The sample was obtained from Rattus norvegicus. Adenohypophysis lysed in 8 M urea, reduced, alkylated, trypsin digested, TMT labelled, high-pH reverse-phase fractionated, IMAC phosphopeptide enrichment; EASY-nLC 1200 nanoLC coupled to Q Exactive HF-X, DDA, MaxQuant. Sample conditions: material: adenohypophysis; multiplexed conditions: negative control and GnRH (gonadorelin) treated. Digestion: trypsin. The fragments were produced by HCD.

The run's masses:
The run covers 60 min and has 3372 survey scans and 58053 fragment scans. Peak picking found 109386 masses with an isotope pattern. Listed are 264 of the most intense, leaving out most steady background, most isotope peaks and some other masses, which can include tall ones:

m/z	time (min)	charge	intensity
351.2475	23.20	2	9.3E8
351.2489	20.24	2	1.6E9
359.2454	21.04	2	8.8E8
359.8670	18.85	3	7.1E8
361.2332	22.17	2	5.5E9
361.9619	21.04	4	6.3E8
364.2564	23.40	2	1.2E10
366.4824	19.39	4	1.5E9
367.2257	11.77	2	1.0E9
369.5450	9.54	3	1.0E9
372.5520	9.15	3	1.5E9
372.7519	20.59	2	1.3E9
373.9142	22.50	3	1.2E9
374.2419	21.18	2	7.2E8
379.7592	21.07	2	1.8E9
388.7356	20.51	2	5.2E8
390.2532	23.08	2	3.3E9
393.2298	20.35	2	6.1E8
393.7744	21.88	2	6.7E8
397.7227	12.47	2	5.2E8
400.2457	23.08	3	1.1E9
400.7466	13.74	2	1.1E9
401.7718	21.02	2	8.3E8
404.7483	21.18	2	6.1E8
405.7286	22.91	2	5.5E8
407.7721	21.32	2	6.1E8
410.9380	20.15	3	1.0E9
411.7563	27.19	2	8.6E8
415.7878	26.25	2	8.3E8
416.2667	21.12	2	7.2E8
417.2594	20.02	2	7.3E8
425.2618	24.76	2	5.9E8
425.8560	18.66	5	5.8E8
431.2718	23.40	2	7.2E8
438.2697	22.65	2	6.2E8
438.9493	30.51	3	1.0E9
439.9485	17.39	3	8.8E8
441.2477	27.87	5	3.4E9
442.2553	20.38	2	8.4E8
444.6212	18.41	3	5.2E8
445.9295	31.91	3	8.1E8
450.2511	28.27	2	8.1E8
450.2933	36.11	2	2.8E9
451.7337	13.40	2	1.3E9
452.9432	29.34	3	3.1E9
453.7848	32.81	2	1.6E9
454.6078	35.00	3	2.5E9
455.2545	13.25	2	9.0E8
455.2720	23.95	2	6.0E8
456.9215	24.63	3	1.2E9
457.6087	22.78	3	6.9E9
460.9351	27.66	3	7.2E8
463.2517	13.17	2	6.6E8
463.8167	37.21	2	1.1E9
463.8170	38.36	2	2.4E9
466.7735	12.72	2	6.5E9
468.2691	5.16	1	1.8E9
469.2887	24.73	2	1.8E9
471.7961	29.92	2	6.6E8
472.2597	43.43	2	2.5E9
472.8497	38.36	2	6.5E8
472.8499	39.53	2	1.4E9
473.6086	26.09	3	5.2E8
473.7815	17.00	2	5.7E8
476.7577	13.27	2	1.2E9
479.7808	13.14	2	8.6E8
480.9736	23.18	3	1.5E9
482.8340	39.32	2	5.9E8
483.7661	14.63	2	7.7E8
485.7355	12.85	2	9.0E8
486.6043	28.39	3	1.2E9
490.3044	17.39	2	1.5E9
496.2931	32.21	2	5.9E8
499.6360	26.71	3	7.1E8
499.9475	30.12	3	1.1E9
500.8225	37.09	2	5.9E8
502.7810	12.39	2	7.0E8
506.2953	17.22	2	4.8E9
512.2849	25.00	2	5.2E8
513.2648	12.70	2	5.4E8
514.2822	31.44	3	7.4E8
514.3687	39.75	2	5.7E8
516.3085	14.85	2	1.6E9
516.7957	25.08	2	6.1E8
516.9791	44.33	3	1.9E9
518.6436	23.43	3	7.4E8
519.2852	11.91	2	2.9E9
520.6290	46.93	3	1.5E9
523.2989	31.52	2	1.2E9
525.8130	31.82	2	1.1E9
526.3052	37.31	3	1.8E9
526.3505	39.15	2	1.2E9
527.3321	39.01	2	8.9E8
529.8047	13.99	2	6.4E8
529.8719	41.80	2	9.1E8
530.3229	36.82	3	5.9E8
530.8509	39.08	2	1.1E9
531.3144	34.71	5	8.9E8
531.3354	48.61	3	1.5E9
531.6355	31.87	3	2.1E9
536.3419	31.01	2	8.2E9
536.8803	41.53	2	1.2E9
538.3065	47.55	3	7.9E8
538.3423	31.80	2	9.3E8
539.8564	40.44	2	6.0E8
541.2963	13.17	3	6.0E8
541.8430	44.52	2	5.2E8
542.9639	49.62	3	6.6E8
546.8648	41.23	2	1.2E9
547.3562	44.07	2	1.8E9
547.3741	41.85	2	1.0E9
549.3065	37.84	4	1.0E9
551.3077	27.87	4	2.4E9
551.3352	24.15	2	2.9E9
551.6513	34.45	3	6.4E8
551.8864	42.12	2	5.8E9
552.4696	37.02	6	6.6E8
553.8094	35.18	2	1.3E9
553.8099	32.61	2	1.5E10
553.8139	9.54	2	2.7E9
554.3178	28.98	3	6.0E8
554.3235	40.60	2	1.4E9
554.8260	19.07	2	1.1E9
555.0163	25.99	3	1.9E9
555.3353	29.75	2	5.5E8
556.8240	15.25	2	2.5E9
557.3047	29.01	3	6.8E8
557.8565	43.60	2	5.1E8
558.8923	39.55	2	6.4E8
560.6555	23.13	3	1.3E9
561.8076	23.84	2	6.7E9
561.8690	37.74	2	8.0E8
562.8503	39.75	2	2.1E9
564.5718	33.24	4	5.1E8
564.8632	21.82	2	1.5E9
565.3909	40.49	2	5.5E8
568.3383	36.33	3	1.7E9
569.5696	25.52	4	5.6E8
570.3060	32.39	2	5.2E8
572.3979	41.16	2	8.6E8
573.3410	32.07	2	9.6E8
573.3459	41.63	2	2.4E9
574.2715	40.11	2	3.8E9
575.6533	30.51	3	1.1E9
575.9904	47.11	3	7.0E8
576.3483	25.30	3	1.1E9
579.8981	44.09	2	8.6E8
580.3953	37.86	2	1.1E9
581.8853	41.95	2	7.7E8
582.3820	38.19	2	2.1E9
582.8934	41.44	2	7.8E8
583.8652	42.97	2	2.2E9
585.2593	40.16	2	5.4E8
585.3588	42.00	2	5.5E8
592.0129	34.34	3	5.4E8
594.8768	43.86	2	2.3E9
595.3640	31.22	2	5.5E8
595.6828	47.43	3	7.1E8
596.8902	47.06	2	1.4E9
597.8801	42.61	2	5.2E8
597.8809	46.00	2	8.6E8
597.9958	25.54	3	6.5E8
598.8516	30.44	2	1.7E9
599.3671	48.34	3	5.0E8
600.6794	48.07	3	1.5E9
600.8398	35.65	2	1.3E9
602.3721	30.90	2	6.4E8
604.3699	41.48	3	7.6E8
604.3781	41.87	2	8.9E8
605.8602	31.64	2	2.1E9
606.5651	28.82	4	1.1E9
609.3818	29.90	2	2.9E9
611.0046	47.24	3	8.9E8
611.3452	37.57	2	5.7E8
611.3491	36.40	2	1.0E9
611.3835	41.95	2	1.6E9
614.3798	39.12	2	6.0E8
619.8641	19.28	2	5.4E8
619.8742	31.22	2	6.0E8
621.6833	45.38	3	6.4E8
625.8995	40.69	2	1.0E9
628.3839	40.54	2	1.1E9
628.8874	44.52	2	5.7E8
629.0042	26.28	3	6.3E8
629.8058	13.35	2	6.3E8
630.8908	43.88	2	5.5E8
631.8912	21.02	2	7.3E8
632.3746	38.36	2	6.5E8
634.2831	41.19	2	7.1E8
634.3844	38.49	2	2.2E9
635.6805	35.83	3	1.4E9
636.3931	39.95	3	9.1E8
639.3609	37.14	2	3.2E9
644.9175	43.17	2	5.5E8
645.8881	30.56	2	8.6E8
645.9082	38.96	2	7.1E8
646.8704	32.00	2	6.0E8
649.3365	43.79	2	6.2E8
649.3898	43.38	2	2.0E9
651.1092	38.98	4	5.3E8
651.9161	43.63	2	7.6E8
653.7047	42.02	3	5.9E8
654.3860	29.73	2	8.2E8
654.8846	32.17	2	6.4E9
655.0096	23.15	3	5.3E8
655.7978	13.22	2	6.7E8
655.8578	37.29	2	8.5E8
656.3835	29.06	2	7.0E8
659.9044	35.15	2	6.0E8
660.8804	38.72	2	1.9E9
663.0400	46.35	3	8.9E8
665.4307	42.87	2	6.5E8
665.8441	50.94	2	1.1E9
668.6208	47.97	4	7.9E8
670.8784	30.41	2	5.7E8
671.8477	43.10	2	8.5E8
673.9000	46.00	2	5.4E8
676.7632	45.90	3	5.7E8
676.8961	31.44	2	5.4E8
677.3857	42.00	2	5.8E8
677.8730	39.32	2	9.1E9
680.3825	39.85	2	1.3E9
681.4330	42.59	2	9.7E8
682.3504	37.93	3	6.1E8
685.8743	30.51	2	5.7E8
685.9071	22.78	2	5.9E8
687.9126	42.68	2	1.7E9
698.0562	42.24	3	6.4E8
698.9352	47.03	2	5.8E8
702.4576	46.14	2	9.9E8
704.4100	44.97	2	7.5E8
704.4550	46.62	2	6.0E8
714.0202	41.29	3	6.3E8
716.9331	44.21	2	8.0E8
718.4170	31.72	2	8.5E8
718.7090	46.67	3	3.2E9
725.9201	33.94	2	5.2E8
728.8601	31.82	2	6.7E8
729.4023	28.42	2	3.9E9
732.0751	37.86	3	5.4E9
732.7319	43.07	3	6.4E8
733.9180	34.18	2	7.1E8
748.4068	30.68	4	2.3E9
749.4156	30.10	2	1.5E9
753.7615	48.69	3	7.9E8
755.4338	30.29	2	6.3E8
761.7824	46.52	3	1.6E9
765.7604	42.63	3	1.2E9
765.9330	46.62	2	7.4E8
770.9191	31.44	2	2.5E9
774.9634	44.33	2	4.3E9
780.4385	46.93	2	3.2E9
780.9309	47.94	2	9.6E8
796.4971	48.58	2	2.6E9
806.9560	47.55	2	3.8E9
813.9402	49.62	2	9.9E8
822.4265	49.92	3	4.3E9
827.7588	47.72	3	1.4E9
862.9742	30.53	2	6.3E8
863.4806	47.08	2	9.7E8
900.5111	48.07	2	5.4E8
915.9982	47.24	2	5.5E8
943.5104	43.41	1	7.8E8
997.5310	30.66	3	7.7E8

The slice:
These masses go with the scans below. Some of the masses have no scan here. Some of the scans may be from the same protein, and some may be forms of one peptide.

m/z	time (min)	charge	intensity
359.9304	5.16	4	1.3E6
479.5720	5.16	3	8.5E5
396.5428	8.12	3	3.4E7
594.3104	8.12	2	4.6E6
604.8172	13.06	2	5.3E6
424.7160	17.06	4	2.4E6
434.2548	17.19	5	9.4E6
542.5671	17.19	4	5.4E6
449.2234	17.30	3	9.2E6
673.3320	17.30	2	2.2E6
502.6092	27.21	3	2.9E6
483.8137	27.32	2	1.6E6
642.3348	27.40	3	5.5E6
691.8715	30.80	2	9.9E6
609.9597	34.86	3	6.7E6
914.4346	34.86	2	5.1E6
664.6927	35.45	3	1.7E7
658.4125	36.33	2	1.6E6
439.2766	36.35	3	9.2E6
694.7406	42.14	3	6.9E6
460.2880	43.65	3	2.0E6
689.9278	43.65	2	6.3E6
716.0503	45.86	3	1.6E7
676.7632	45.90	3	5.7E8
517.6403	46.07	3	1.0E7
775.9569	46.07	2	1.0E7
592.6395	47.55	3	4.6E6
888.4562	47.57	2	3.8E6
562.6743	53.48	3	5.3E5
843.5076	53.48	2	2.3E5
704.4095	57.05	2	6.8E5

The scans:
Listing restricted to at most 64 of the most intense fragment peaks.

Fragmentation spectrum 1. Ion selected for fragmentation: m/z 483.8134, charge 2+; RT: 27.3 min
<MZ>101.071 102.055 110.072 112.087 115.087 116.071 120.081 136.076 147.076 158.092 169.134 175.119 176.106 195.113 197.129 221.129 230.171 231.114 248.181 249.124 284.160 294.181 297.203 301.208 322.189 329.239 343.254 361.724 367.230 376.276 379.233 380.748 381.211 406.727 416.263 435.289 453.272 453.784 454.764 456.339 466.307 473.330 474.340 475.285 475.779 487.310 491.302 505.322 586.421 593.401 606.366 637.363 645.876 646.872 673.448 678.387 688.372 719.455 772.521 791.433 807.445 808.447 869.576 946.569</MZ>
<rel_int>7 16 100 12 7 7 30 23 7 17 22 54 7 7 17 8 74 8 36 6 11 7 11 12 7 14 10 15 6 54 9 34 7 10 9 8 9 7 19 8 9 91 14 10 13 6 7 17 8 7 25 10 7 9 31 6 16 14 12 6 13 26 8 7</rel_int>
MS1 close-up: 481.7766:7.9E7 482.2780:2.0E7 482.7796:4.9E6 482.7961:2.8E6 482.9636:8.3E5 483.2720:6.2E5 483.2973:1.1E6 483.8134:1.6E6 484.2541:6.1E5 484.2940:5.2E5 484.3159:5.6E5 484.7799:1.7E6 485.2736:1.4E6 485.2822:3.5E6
Fragment annotation: no assignments
Possible peptides: not identified

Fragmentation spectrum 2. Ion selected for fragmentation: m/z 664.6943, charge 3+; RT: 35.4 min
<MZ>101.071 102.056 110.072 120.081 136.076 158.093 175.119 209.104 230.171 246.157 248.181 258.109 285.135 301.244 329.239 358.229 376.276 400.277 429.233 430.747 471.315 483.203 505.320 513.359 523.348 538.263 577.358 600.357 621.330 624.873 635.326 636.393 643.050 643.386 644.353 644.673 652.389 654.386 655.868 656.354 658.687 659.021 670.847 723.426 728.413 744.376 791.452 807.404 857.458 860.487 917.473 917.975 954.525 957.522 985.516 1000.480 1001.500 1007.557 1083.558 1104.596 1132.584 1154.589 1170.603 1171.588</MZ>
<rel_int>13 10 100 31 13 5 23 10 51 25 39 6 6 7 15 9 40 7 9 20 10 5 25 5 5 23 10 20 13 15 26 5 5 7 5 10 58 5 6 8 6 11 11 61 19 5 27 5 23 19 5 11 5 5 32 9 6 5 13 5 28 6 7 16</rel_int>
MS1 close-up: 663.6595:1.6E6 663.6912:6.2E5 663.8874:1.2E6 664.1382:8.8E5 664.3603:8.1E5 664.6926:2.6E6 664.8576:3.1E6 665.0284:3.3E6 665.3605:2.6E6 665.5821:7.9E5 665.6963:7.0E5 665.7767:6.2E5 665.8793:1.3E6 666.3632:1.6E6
Fragment annotation: y1 +K(+229.16) = 376.276, y2 +E = 505.320, y3 +F = 652.389, y4 +A = 723.426, y5 +H = 860.487, y5²⁺ = 430.747, y6 +F = 1007.557, b1 +(+229.16)-Q = 358.229, b2 +L = 471.315, b3 +E = 600.357, b4 +Q = 728.413, b5 +E = 857.458, b6 +Q = 985.516, b7 +F = 1132.584, b8²⁺ +H = 635.326, b9²⁺ +A = 670.847, b10²⁺ +F = 744.376, a6 = 957.522, a7 = 1104.596, p-H2O³⁺ = 658.687, p-NH3³⁺ = 659.021, internal HA = 209.104, internal EQ = 258.109, internal FH = 285.135, immonium Q = 101.071, immonium E = 102.056, immonium H = 110.072, immonium F = 120.081, whole tag = 230.171
Possible peptides:
1. (+229.16)-QLEQEQFHAFEK(+229.16) [near certain]

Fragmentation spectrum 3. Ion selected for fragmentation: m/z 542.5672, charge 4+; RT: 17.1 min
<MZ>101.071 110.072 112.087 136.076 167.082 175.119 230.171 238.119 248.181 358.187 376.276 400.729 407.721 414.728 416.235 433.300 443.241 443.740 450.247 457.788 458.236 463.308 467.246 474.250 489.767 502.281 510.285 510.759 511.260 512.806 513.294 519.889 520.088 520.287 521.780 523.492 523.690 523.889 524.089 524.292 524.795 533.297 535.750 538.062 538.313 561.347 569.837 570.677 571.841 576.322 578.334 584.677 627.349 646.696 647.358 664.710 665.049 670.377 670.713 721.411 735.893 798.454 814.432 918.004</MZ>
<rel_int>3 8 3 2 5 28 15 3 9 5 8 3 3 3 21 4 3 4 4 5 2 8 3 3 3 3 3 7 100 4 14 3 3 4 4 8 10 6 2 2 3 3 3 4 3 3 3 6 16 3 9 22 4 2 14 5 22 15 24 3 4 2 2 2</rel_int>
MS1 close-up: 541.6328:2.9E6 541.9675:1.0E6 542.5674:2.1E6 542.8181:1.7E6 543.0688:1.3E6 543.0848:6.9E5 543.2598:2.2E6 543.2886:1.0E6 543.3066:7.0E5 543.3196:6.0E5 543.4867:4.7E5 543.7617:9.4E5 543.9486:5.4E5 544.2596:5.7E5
Fragment annotation: y1 +R = 175.119, y4 +PAD = 458.236, y6²⁺ +VK(+229.16) = 457.788, y8²⁺ +VE = 571.841, y11³⁺ +HK(+229.16)D = 584.677, b2 +(+229.16)-AD = 416.235, b5²⁺ +HK(+229.16)D = 513.294, b7²⁺ +VE = 627.349, b9³⁺ +VK(+229.16) = 570.677, b12³⁺ +PAD = 665.049, p-H2O⁴⁺ = 538.062, p-NH3⁴⁺ = 538.313, immonium H = 110.072, immonium R-NH3 = 112.087, whole tag = 230.171
Possible peptides:
1. (+229.16)-ADHK(+229.16)DVEVK(+229.16)PADR [very likely]

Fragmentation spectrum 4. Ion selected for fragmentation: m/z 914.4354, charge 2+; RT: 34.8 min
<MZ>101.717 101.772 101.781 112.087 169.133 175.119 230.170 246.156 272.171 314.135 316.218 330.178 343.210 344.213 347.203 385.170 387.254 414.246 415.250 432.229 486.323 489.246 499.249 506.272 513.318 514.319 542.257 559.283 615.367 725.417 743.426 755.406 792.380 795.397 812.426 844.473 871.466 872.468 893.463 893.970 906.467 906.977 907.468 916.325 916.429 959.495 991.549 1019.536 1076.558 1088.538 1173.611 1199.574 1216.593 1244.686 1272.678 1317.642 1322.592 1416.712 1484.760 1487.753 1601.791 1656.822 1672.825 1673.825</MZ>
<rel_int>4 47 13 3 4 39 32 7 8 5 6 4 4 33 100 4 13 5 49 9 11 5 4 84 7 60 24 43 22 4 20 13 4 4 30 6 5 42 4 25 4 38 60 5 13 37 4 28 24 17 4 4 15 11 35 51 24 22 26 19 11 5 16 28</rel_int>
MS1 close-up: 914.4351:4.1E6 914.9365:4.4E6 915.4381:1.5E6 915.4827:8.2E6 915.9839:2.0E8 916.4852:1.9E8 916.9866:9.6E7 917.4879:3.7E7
Fragment annotation: y1 +R = 175.119, y4 +PAY = 506.272, b2 +(+229.16)-SD = 432.229, b5 +C(+57.02)SL = 792.380, b10 = 1322.592, y4-NH3 = 489.246, immonium R-NH3 = 112.087, whole tag = 230.170
Possible peptides:
1. (+229.16)-SDC(+57.02)SLC(+57.02)LAADPAYR [very likely]

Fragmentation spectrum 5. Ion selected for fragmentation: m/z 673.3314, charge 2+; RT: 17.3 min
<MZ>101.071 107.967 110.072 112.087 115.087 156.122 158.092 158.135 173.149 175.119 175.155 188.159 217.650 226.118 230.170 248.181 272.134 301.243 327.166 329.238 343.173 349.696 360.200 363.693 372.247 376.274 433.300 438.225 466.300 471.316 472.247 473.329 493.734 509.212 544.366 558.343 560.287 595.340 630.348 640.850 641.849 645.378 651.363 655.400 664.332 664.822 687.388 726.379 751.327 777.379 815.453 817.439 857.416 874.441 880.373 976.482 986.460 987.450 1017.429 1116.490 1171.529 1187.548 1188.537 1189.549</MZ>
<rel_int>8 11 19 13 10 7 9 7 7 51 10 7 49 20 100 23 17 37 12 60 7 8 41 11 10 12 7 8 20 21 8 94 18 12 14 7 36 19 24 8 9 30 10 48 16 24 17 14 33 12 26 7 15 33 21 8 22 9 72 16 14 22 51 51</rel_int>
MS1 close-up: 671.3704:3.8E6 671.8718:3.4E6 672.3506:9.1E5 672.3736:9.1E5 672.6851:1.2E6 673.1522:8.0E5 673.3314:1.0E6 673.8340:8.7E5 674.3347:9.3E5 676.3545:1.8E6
Fragment annotation: y1 +R = 175.119, y3 +AN = 360.200, y6 +MME = 751.327, y7 +E = 880.373, y8 +H = 1017.429, y8²⁺ = 509.212, b1 +(+229.16)-V = 329.238, b2 +H = 466.300, b3 +E = 595.340, b4 +M = 726.379, b4²⁺ = 363.693, b5 +M = 857.416, b6 +E = 986.460, b6²⁺ = 493.734, b8 +AN = 1171.529, y1-NH3 = 158.092, y2-NH3 = 272.134, y3-NH3 = 343.173, a1 = 301.243, p-H2O²⁺ = 664.332, p-NH3²⁺ = 664.822, immonium H = 110.072, immonium R-NH3 = 112.087, whole tag = 230.170
Possible peptides:
1. (+229.16)-VHEMMEANR [near certain]
Looks chimeric with: (+229.16)-AAVSEQPQTPGGSQATTR/3 at m/z 672.35, with b2 = 372.247, b3 = 471.316, b4 = 558.343, b5 = 687.388, y8 = 777.379, y9 = 874.441

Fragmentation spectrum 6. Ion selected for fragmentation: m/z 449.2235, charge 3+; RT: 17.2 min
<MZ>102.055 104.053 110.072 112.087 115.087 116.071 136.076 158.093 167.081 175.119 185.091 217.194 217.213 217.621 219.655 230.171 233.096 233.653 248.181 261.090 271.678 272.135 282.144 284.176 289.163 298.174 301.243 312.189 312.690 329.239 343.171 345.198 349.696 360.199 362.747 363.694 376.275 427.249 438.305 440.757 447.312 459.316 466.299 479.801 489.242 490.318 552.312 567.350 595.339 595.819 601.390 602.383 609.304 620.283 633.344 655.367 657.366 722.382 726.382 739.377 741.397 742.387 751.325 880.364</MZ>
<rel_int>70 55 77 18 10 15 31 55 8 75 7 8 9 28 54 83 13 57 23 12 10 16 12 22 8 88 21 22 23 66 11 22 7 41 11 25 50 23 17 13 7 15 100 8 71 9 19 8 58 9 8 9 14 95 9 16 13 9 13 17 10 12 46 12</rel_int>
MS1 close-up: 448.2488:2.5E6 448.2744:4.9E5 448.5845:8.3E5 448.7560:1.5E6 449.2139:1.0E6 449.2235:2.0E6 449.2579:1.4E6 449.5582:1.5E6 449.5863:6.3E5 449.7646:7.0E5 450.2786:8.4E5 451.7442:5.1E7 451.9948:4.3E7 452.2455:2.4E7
The same neutral mass as scan 5, at another charge and at about the same time. The peaks in common include that scan's b2, b3, b4, b4²⁺, y1, y3, y6 and y7.
Fragment annotation: y1 +R = 175.119, y2 +N = 289.163, y3 +A = 360.199, y4 +E = 489.242, y5 +M = 620.283, y6 +M = 751.325, y7 +E = 880.364, b1 +(+229.16)-V = 329.239, b2 +H = 466.299, b2²⁺ = 233.653, b3 +E = 595.339, b3²⁺ = 298.174, b4 +M = 726.382, b4²⁺ = 363.694, y1-NH3 = 158.093, y2-NH3 = 272.135, y3-NH3 = 343.171, a1 = 301.243, a2 = 438.305, a3 = 567.350, internal EM-CO = 233.096, internal EM = 261.090, immonium E = 102.055, immonium M = 104.053, immonium H = 110.072, immonium R-NH3 = 112.087, whole tag = 230.171
Possible peptides:
1. (+229.16)-VHEMMEANR [near certain]

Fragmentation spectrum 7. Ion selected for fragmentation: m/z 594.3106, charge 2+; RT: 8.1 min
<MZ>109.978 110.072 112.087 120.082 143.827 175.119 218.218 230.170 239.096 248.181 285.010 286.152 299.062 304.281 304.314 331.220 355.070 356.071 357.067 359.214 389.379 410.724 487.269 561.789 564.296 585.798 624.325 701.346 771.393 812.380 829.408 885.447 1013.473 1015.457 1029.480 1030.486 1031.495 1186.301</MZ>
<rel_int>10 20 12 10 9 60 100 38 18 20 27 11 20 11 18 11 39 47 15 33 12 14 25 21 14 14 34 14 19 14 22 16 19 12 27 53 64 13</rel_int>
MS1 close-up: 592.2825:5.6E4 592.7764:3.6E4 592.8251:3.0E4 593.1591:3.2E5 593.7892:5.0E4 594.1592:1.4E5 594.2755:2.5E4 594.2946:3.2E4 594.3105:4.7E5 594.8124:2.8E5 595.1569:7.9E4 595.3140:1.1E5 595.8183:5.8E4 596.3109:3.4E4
Fragment annotation: y1 +R = 175.119, y4 +FNQ = 564.296, y5 +H = 701.346, y6 +Q = 829.408, b1 +(+229.16)-E = 359.214, b2 +Q = 487.269, b3 +H = 624.325, b4 +F = 771.393, b5 +N = 885.447, y2-NH3 = 286.152, y6-NH3 = 812.380, a1 = 331.220, p-NH3²⁺ = 585.798, immonium H = 110.072, immonium R-NH3 = 112.087, immonium F = 120.082, whole tag = 230.170
Possible peptides:
1. (+229.16)-EQHFNQR [near certain]

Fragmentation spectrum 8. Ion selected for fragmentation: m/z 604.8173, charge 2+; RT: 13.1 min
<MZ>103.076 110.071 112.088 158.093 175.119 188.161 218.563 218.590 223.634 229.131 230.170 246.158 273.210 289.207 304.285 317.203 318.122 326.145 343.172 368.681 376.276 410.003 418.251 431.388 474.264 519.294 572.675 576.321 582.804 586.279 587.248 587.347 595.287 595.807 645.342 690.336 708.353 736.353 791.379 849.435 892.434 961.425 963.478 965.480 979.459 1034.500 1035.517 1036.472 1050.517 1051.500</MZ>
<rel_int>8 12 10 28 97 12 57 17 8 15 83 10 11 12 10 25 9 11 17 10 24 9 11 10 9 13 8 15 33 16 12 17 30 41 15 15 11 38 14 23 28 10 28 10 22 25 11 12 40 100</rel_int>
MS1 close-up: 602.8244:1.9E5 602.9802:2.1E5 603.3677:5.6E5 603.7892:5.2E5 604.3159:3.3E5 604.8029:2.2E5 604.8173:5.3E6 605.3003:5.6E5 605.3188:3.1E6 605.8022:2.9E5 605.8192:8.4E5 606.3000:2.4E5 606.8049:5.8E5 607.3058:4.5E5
Fragment annotation: y1 +R = 175.119, y2 +A = 246.158, y6 = 690.336, y7 +T = 791.379, y8 +T = 892.434, b1 +(+229.16)-S = 317.203, b2 +T = 418.251, b3 +T = 519.294, b4 +G = 576.321, b5 +C(+57.02) = 736.353, b6 +L = 849.435, b7 +N = 963.478, y1-NH3 = 158.093, y2-NH3 = 229.131, y3-NH3 = 343.172, a1 = 289.207, a5 = 708.353, p-H2O²⁺ = 595.807, immonium R-NH3 = 112.088, whole tag = 230.170
Possible peptides:
1. (+229.16)-STTGC(+57.02)LNAR [near certain]

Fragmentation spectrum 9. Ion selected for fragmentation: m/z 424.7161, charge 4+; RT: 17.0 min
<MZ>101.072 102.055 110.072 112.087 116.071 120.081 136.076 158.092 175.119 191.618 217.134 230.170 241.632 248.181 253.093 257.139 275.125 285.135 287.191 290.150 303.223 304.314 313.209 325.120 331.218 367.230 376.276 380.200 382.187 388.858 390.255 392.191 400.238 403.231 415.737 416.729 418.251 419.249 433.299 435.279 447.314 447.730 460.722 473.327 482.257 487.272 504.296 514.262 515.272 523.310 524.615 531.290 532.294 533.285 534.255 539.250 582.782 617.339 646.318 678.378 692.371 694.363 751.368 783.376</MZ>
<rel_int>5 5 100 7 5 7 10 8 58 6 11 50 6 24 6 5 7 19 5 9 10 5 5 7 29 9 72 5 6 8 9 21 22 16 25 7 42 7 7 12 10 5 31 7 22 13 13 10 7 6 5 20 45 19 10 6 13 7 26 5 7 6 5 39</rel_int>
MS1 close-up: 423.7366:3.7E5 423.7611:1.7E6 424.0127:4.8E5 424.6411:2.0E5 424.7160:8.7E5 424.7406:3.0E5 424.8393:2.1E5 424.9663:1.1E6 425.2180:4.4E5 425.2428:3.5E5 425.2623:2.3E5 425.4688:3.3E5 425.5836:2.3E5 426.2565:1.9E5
Fragment annotation: y1 +R = 175.119, y2 +D = 290.150, y3 +L = 403.231, y4 +Q = 531.290, y5 +D = 646.318, y6 +H = 783.376, y6²⁺ = 392.191, y7²⁺ +H = 460.722, y8²⁺ +F = 534.255, y9²⁺ +P = 582.782, y9³⁺ = 388.858, b1 +(+229.16)-T = 331.218, b2 +S = 418.251, b3 +N = 532.294, y1-NH3 = 158.092, y4-NH3 = 514.262, b2-H2O = 400.238, b3-NH3 = 515.272, a1 = 303.223, a2 = 390.255, a3 = 504.296, internal HD = 253.093, internal FH-CO = 257.139, internal HH = 275.125, internal FH = 285.135, internal PFH = 382.187, immonium Q = 101.072, immonium H = 110.072, immonium R-NH3 = 112.087, immonium F = 120.081, whole tag = 230.170
Possible peptides:
1. (+229.16)-TSNPFHHDQLDR [near certain]

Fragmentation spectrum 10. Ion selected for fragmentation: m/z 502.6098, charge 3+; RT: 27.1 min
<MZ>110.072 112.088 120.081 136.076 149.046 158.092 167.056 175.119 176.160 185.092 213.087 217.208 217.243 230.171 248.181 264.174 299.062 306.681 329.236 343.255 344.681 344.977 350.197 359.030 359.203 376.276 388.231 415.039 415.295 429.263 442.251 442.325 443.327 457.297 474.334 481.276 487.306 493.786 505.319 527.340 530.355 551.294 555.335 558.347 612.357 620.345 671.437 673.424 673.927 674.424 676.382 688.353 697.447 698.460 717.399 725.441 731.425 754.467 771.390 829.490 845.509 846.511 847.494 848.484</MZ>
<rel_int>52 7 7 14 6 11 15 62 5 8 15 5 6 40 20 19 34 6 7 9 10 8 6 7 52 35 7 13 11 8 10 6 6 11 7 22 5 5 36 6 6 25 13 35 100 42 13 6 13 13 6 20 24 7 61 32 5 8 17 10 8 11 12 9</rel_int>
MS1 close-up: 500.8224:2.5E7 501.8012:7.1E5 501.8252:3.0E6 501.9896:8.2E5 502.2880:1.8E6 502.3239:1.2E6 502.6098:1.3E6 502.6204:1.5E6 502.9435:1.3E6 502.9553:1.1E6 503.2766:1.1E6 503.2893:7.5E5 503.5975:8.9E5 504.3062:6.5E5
Fragment annotation: y1 +R = 175.119, y3 +NV = 388.231, y4 +Y = 551.294, y5 +H = 688.353, y5²⁺ = 344.681, b1 +(+229.16)-I = 343.255, b2 +N = 457.297, b3 +T = 558.347, b4 +L = 671.437, y1-NH3 = 158.092, y6-CH4SO = 771.390, b5-CH4SO = 754.467, a3 = 530.355, p-CH4SO³⁺ = 481.276, immonium H = 110.072, immonium R-NH3 = 112.088, immonium Y = 136.076, whole tag = 230.171
Possible peptides:
1. (+229.16)-INTLM(+15.99)HYNVR [near certain]

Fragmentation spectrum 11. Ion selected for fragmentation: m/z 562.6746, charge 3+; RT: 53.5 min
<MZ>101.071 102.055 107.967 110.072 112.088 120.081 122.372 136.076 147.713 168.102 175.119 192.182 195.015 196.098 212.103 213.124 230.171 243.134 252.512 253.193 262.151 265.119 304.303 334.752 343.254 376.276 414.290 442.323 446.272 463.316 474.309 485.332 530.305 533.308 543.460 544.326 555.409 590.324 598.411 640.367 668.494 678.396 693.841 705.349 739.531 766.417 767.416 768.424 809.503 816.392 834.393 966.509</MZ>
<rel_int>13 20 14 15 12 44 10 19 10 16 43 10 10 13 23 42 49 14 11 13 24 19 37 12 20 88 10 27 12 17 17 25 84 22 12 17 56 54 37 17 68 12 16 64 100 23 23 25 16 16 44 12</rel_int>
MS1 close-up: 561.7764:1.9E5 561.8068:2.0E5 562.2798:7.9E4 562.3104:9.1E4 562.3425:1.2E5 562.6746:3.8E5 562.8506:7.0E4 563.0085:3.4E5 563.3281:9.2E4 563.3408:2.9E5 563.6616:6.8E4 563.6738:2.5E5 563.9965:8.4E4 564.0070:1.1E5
Fragment annotation: y1 +R = 175.119, y2 +S = 262.151, y4 +AL = 446.272, y5 +S = 533.308, y6 +G = 590.324, y7 +D = 705.349, y8 +E = 834.393, b1 +(+229.16)-L = 343.254, b2 +V = 442.323, b3 +L = 555.409, b4 +L = 668.494, b5 +A = 739.531, y8-H2O = 816.392, immonium E = 102.055, immonium R-NH3 = 112.088, whole tag = 230.171
Possible peptides:
1. (+229.16)-LVLLALEDGSALSR [near certain]

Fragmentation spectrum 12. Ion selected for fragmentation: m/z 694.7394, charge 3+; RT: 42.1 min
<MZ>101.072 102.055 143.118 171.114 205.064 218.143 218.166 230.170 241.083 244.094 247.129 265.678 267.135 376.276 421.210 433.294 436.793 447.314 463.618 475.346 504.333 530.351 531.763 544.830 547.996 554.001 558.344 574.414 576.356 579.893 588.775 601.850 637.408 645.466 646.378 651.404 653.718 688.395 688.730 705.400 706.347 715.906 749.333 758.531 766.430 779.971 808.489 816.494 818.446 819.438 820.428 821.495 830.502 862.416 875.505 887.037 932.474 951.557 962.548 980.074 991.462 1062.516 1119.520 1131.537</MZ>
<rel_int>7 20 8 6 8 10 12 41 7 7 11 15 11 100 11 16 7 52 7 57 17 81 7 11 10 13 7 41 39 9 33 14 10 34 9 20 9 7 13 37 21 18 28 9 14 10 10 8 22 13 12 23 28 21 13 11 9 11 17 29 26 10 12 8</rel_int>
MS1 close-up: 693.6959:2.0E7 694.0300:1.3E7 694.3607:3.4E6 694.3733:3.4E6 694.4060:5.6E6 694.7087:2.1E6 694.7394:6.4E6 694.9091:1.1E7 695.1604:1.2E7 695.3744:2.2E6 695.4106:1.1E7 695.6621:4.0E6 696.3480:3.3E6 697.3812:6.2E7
Fragment annotation: y1 +K(+229.16) = 376.276, y2 +Q = 504.333, y3 +F = 651.404, y4 +D = 766.430, b3²⁺ +(+229.16)-K(+229.16)WV = 436.793, b5²⁺ +SE = 544.830, b6²⁺ +N = 601.850, b8²⁺ +LD = 715.906, p-H2O³⁺ = 688.395, p-NH3³⁺ = 688.730, immonium Q = 101.072, immonium E = 102.055, whole tag = 230.170
Possible peptides:
1. (+229.16)-K(+229.16)WVSENLDFQK(+229.16) via the M+1 peak [near certain]

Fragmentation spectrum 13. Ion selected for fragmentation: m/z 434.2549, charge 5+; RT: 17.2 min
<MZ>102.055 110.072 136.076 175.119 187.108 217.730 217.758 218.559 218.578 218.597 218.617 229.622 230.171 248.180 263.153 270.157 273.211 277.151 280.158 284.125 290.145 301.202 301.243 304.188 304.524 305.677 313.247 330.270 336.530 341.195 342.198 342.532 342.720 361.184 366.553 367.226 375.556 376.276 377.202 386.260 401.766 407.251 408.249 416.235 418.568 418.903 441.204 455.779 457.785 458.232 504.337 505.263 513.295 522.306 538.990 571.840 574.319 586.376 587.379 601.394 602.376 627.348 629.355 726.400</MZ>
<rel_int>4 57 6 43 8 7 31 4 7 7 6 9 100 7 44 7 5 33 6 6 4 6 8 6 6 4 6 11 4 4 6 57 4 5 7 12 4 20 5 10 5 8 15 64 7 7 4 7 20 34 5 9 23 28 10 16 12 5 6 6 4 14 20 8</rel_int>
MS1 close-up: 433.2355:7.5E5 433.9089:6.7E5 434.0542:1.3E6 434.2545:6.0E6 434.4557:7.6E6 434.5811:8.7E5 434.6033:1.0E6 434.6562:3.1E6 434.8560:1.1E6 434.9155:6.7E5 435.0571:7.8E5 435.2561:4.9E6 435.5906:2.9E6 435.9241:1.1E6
The same neutral mass as scan 3, at another charge and at about the same time. Recurring here: scan 3's b2, b5²⁺, b7²⁺, y1, y4, y6²⁺ and y8²⁺.
Fragment annotation: y1 +R = 175.119, y2 +D = 290.145, y3 +A = 361.184, y4 +P = 458.232, y4²⁺ = 229.622, y5²⁺ +K(+229.16) = 408.249, y6²⁺ +V = 457.785, y7²⁺ +E = 522.306, y8²⁺ +V = 571.840, y9²⁺ +D = 629.355, y10³⁺ +K(+229.16) = 538.990, b2 +(+229.16)-AD = 416.235, b3²⁺ +H = 277.151, b4²⁺ +K(+229.16) = 455.779, b4³⁺ = 304.188, b5²⁺ +D = 513.295, b5³⁺ = 342.532, b6³⁺ +V = 375.556, b7²⁺ +E = 627.348, b7³⁺ = 418.568, y4-NH3 = 441.204, a1 = 273.211, internal PAD = 284.125, internal EVK(+229.16) = 586.376, immonium E = 102.055, immonium H = 110.072, whole tag = 230.171, b4³⁺+i = 304.524, b7³⁺+i = 418.903
Possible peptides:
1. (+229.16)-ADHK(+229.16)DVEVK(+229.16)PADR [near certain]

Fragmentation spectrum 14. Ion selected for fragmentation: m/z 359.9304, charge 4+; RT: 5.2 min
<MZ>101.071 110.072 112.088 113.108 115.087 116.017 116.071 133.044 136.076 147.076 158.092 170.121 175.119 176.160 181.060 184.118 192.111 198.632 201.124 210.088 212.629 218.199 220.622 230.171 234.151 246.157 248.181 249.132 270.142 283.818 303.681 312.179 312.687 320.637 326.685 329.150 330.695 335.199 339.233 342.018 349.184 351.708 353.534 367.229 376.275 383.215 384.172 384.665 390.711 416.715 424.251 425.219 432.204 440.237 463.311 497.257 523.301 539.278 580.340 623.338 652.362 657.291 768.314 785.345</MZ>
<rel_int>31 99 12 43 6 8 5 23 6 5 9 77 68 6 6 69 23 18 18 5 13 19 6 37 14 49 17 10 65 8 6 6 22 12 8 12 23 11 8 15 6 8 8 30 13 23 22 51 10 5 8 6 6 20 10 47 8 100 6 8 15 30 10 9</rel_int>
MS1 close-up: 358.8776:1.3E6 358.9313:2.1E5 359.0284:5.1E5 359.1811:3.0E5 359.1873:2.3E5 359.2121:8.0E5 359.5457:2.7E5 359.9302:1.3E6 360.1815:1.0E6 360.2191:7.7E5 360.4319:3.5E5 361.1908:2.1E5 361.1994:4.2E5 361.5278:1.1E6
Fragment annotation: y1 +R = 175.119, y2 +A = 246.157, y3 +H = 383.215, y3²⁺ = 192.111, y4 +G = 440.237, y4²⁺ = 220.622, y5 +G = 497.257, y5²⁺ = 249.132, y6 +C(+57.02) = 657.291, y6²⁺ = 329.150, y7 +Q = 785.345, b1 +(+229.16)-H = 367.229, b1²⁺ = 184.118, b2 +G = 424.251, b2²⁺ = 212.629, b3 +D = 539.278, b3²⁺ = 270.142, b4 +I = 652.362, b4²⁺ = 326.685, b5²⁺ +Q = 390.711, y1-NH3 = 158.092, y6-NH3²⁺ = 320.637, y7-NH3 = 768.314, y7-NH3²⁺ = 384.665, a1 = 339.233, immonium Q = 101.071, immonium H = 110.072, immonium R-NH3 = 112.088, immonium C(cam) = 133.044, whole tag = 230.171
Possible peptides:
1. (+229.16)-HGDIQC(+57.02)GGHAR [near certain]

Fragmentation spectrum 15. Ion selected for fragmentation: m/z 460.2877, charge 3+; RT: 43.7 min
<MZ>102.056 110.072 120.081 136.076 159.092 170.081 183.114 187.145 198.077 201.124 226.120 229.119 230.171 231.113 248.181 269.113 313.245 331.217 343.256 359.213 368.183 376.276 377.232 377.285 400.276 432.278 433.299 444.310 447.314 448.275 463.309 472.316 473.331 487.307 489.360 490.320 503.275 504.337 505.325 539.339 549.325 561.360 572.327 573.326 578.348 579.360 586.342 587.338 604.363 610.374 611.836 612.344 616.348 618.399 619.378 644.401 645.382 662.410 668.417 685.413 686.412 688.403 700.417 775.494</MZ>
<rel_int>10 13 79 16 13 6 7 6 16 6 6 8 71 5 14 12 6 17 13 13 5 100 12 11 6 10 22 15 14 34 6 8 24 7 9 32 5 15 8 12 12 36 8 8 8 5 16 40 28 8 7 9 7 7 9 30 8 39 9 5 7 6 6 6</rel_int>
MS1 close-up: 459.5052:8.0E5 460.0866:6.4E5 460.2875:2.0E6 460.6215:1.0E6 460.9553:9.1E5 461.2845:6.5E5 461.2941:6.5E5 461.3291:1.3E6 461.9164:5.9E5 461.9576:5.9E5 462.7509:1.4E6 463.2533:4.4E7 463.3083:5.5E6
Fragment annotation: y1 +K(+229.16) = 376.276, y2 +N = 490.320, y3 +N = 604.363, b2 +(+229.16)-FA = 448.275, b3 +I = 561.360, b4 +T = 662.410, b5 +L = 775.494, y3-NH3 = 587.338, y4-NH3 = 700.417, b4-H2O = 644.401, immonium F = 120.081, whole tag = 230.171
Possible peptides:
1. (+229.16)-FAITLNNK(+229.16) [near certain]

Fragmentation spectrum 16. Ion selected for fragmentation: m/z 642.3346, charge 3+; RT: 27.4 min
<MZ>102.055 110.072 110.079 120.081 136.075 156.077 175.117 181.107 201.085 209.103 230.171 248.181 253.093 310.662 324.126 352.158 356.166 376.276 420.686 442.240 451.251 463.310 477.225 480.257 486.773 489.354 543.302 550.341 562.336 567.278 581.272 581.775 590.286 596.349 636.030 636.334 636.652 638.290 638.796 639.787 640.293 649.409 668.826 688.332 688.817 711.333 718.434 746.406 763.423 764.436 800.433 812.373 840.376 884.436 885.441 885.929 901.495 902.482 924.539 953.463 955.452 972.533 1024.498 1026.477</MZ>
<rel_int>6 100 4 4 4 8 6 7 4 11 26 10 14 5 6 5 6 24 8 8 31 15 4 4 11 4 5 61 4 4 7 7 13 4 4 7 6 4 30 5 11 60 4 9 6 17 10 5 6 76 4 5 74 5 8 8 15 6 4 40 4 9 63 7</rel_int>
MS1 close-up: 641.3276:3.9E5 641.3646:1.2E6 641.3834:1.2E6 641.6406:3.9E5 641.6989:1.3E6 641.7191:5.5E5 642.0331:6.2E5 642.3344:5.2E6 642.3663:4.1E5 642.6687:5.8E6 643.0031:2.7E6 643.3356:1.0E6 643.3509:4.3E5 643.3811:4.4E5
Fragment annotation: y1 +K(+229.16) = 376.276, y2 +S = 463.310, y3 +S = 550.341, y4 +V = 649.409, y5 +N(+0.98) = 764.436, y6 +H = 901.495, y6²⁺ = 451.251, y7 +A = 972.533, y7²⁺ = 486.773, b3 +(+229.16)-SYC(+57.02) = 640.293, b4 +A = 711.333, b5 +E = 840.376, b6 +I = 953.463, b7 +A = 1024.498, b9²⁺ +HN(+0.98) = 638.796, b10²⁺ +V = 688.332, p-H2O³⁺ = 636.334, p-NH3³⁺ = 636.652, internal AH-CO = 181.107, internal AE = 201.085, internal AH = 209.103, internal HN(+0.98) = 253.093, immonium E = 102.055, immonium H = 110.072, immonium Y = 136.075, whole tag = 230.171
Possible peptides:
1. (+229.16)-SYC(+57.02)AEIAHN(+0.98)VSSK(+229.16) [near certain]

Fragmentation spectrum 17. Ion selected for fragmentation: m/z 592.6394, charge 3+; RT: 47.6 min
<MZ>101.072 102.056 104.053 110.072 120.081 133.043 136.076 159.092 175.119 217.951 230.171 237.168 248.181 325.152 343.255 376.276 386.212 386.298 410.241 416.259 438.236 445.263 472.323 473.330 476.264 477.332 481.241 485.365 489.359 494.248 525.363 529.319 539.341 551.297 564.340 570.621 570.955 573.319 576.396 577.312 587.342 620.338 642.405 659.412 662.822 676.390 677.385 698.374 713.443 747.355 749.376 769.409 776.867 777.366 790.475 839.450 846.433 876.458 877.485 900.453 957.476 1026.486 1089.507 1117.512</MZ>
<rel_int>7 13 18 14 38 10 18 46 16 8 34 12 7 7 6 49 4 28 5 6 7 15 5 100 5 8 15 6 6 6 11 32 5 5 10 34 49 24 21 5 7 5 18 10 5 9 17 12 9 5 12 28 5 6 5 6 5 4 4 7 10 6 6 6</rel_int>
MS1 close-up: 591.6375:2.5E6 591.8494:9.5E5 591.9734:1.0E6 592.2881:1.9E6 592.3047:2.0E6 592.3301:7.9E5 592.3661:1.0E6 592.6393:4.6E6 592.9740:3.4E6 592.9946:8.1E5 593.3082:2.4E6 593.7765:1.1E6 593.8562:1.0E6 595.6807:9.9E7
Fragment annotation: y1 +K(+229.16) = 376.276, y2 +P = 473.330, y2²⁺ = 237.168, y3 +W = 659.412, y5 +GC(+57.02) = 876.458, b3 +(+229.16)-AYS = 551.297, b4 +F = 698.374, b5 +A = 769.409, b6 +M = 900.453, b7 +G = 957.476, b8 +C(+57.02) = 1117.512, a8 = 1089.507, immonium M = 104.053, immonium F = 120.081, immonium C(cam) = 133.043, immonium Y = 136.076, immonium W = 159.092, whole tag = 230.171
Possible peptides:
1. (+229.16)-AYSFAMGC(+57.02)WPK(+229.16) [near certain]

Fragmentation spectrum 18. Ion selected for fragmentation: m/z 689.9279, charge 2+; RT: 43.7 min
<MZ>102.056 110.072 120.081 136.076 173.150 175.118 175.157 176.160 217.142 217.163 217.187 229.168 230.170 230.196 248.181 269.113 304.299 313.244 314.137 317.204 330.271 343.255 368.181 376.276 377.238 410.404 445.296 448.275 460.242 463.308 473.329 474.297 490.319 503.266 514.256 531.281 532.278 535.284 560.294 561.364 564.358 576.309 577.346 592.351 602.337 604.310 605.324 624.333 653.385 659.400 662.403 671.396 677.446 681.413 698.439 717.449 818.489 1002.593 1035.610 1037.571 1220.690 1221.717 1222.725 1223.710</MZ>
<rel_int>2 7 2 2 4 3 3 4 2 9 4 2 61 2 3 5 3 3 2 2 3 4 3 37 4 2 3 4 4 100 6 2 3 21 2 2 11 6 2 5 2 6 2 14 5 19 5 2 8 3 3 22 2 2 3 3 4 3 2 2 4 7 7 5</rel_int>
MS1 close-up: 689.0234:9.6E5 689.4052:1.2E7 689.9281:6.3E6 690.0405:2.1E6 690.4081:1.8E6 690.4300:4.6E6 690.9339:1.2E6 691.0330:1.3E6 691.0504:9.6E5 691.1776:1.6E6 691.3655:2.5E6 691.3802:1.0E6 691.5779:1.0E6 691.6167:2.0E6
Same neutral mass as scan 15, in a different charge state and at about the same time. Shared peaks include scan 15's b2, b3, b4, y1 and y2.
Fragment annotation: y1 +K(+229.16) = 376.276, y2 +N = 490.319, y4 +LN = 717.449, y5 +T = 818.489, b1 +(+229.16)-F = 377.238, b2 +A = 448.275, b3 +I = 561.364, b4 +T = 662.403, p-NH3²⁺ = 681.413, immonium F = 120.081, whole tag = 230.170
Possible peptides:
1. (+229.16)-FAITLNNK(+229.16) [very likely]

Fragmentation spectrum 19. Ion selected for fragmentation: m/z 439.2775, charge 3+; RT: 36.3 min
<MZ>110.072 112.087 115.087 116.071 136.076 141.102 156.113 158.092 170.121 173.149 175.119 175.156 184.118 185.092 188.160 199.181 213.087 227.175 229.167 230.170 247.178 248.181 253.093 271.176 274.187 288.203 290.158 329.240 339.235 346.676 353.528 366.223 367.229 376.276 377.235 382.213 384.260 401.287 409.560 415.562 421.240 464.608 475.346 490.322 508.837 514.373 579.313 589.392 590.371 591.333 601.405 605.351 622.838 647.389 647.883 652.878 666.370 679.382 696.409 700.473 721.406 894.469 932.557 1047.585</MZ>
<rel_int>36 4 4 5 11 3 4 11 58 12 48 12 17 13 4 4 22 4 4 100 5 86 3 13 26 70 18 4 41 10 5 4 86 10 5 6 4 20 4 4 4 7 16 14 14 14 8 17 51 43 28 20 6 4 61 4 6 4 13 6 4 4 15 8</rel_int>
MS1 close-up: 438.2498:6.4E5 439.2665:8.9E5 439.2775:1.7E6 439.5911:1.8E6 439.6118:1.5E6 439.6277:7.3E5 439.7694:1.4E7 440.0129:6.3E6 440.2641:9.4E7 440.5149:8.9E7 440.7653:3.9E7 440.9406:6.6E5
Fragment annotation: y1 +K(+229.16) = 376.276, y2 +V = 475.346, y3 +D = 590.371, b1 +(+229.16)-F = 377.235, b2 +L = 490.322, b3 +V = 589.392, b5²⁺ +HD = 421.240, immonium H = 110.072, whole tag = 230.170
Possible peptides:
1. (+229.16)-FLVHDVK(+229.16) [very likely]

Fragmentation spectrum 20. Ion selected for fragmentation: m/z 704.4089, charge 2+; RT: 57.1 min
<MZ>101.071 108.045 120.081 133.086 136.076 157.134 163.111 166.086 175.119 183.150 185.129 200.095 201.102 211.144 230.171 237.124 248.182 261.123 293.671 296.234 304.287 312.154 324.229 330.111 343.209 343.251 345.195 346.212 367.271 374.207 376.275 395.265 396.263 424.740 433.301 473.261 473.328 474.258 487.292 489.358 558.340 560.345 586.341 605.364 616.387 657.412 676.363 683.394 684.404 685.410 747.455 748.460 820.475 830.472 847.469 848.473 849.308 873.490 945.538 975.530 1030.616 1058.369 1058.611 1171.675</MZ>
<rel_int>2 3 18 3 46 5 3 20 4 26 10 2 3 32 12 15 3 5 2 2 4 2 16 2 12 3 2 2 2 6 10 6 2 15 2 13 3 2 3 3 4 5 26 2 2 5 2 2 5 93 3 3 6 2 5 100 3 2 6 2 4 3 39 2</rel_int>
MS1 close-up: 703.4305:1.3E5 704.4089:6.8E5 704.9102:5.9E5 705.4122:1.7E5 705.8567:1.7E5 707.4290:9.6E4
Fragment annotation: y1 +F = 166.086, y2 +A = 237.124, y5 +PLL = 560.345, b1 +(+229.16)-D = 345.195, b2 +Q = 473.261, b3 +L = 586.341, b4 +V = 685.410, b5 +Y = 848.473, b7 +PL = 1058.611, a3 = 558.340, a4 = 657.412, a5 = 820.475, a7 = 1030.616, internal LA-CO = 157.134, internal PL-CO = 183.150, internal LA = 185.129, internal PL = 211.144, internal YP = 261.123, internal PLL = 324.229, internal YPL = 374.207, internal PLLA = 395.265, internal YPLL = 487.292, immonium Q = 101.071, immonium F = 120.081, immonium Y = 136.076, whole tag = 230.171
Possible peptides:
1. (+229.16)-DQLVYPLLAF [near certain]

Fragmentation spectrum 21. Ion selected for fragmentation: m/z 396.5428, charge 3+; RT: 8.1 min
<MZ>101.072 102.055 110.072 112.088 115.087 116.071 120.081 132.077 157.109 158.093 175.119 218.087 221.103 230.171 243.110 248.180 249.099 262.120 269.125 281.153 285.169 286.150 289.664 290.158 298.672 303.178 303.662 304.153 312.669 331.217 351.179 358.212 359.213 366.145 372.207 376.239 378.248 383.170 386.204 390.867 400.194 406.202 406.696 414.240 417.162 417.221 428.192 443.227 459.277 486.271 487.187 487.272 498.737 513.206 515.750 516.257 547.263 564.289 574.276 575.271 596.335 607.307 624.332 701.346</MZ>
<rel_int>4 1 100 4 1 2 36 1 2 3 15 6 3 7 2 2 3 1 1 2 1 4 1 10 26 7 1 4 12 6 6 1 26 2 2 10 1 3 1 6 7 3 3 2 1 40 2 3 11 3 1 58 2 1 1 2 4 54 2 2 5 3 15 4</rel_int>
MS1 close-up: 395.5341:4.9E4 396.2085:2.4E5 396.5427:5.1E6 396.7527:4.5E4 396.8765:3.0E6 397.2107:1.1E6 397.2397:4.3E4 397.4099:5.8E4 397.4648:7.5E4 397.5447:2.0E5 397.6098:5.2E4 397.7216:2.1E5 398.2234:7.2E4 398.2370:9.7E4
The same neutral mass as scan 7, at another charge and at about the same time. Shared peaks include that scan's b1, b2, b3, y1, y4 and y5.
Fragment annotation: y1 +R = 175.119, y2 +Q = 303.178, y3 +N = 417.221, y4 +F = 564.289, y5 +H = 701.346, y5²⁺ = 351.179, b1 +(+229.16)-E = 359.213, b2 +Q = 487.272, b3 +H = 624.332, b3²⁺ = 312.669, b4²⁺ +F = 386.204, b5²⁺ +N = 443.227, y1-H2O = 157.109, y1-NH3 = 158.093, y2-H2O = 285.169, y2-NH3 = 286.150, y3-NH3 = 400.194, y4-NH3 = 547.263, y6-NH3²⁺ = 406.696, b3-NH3 = 607.307, b3-H2O²⁺ = 303.662, b3-NH3²⁺ = 304.153, b6-NH3²⁺ = 498.737, a1 = 331.217, a2 = 459.277, a3 = 596.335, p-NH3³⁺ = 390.867, internal NQ = 243.110, internal FN = 262.120, immonium Q = 101.072, immonium E = 102.055, immonium H = 110.072, immonium R-NH3 = 112.088, immonium F = 120.081, whole tag = 230.171
Possible peptides:
1. (+229.16)-EQHFNQR [near certain]

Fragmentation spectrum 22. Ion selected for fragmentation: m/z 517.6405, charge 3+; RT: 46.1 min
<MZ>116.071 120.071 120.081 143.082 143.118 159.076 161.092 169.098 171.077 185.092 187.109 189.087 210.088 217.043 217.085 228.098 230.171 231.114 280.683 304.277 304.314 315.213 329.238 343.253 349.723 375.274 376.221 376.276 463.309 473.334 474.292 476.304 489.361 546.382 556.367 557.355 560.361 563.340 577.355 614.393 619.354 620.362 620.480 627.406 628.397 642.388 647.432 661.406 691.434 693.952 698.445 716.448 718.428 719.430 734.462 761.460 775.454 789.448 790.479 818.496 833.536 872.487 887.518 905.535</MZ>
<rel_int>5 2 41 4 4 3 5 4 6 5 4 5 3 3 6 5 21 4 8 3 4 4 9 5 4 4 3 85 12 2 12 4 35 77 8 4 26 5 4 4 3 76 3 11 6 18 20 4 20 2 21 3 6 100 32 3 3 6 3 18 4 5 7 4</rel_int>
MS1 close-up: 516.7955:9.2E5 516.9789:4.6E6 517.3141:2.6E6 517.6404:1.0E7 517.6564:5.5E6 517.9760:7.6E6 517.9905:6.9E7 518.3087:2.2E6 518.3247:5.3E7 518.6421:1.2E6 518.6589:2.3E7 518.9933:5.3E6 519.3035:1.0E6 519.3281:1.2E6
Fragment annotation: y1 +K(+229.16) = 376.276, y2 +S = 463.309, y3 +P = 560.361, y3²⁺ = 280.683, y4 +T = 661.406, b1 +(+229.16)-L = 343.253, b2 +M = 474.292, b4 +PA = 642.388, b5 +F = 789.448, b6-H2O = 872.487, a4 = 614.393, a5 = 761.460, immonium F = 120.081, whole tag = 230.171
Possible peptides:
1. (+229.16)-LMPAFTTPSK(+229.16) [near certain]
Looks chimeric with: (+229.16)-VFSGVVSTGLK(+229.16)/3 at m/z 517.99, with b2 = 476.304, y2 = 489.361, y3 = 546.382, b3 = 563.340, b4 = 620.362, y4 = 647.432, b5 = 719.430, y5 = 734.462, b6 = 818.496

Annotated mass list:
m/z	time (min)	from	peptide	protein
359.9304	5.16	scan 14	(+229.16)-HGDIQC(+57.02)GGHAR	Plxnb2
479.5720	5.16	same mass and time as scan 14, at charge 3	(+229.16)-HGDIQC(+57.02)GGHAR	Plxnb2
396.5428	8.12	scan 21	(+229.16)-EQHFNQR	Cmtr1
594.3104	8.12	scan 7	(+229.16)-EQHFNQR	Cmtr1
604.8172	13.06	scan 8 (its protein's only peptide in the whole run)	(+229.16)-STTGC(+57.02)LNAR	Itgb2 (rests on one peptide)
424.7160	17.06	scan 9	(+229.16)-TSNPFHHDQLDR	Cdk19
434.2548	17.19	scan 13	(+229.16)-ADHK(+229.16)DVEVK(+229.16)PADR	Man1b1
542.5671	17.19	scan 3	(+229.16)-ADHK(+229.16)DVEVK(+229.16)PADR	Man1b1
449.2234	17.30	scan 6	(+229.16)-VHEMMEANR	Plxnb2
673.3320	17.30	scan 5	(+229.16)-VHEMMEANR	Plxnb2
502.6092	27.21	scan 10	(+229.16)-INTLM(+15.99)HYNVR	Plxnb2
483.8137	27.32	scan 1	unknown	-
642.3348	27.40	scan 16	(+229.16)-SYC(+57.02)AEIAHN(+0.98)VSSK(+229.16)	Rpl32
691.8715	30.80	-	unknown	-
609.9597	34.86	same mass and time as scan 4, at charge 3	(+229.16)-SDC(+57.02)SLC(+57.02)LAADPAYR	Plxnb2
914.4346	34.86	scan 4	(+229.16)-SDC(+57.02)SLC(+57.02)LAADPAYR	Plxnb2
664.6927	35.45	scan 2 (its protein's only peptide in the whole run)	(+229.16)-QLEQEQFHAFEK(+229.16)	Stambp (rests on one peptide)
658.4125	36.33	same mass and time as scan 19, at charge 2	(+229.16)-FLVHDVK(+229.16)	Rpl32 (or a close relative)
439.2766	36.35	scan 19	(+229.16)-FLVHDVK(+229.16)	Rpl32 (or a close relative)
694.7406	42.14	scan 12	(+229.16)-K(+229.16)WVSENLDFQK(+229.16) via the M+1 peak	Man1b1
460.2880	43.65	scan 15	(+229.16)-FAITLNNK(+229.16)	Fbxo7
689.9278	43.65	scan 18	(+229.16)-FAITLNNK(+229.16)	Fbxo7
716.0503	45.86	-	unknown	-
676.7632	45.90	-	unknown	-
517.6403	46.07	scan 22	(+229.16)-LMPAFTTPSK(+229.16)	Man1b1
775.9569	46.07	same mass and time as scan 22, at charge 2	(+229.16)-LMPAFTTPSK(+229.16)	Man1b1
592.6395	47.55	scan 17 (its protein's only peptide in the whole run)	(+229.16)-AYSFAMGC(+57.02)WPK(+229.16)	Similar to prion protein interacting protein 1, isoform CRA_b (A6JZE0) (rests on one peptide)
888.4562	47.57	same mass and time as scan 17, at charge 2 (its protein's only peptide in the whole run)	(+229.16)-AYSFAMGC(+57.02)WPK(+229.16)	Similar to prion protein interacting protein 1, isoform CRA_b (A6JZE0) (rests on one peptide)
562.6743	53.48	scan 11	(+229.16)-LVLLALEDGSALSR	Rc3h2
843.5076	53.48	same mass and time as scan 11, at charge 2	(+229.16)-LVLLALEDGSALSR	Rc3h2
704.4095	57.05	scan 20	(+229.16)-DQLVYPLLAF	Fbxo7

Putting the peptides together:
- Scans 3, 12, 13 and 22: 3 peptides of Endoplasmic reticulum mannosyl-oligosaccharide 1,2-alpha-mannosidase (Man1b1, B2GUY0). These scans cover residues 270-280, 320-329 and 538-550 of its 657 residues.
- Scans 4, 5, 6, 10 and 14: 4 peptides of Plexin-B2 (Plxnb2, A6K7K6). These scans cover residues 320-328, 348-358, 767-780 and 1545-1554 of its 1841 residues.
- Scans 15, 18 and 20: 2 peptides of F-box only protein 7 (Fbxo7, Q68FS3). These scans cover residues 46-53 and 310-319 of its 522 residues.
- Scans 16 and 19: 2 peptides of Large ribosomal subunit protein eL32 (Rpl32, P62912). These scans cover residues 77-83 and 94-106 of its 135 residues. 1 of the peptides could also come from a close relative.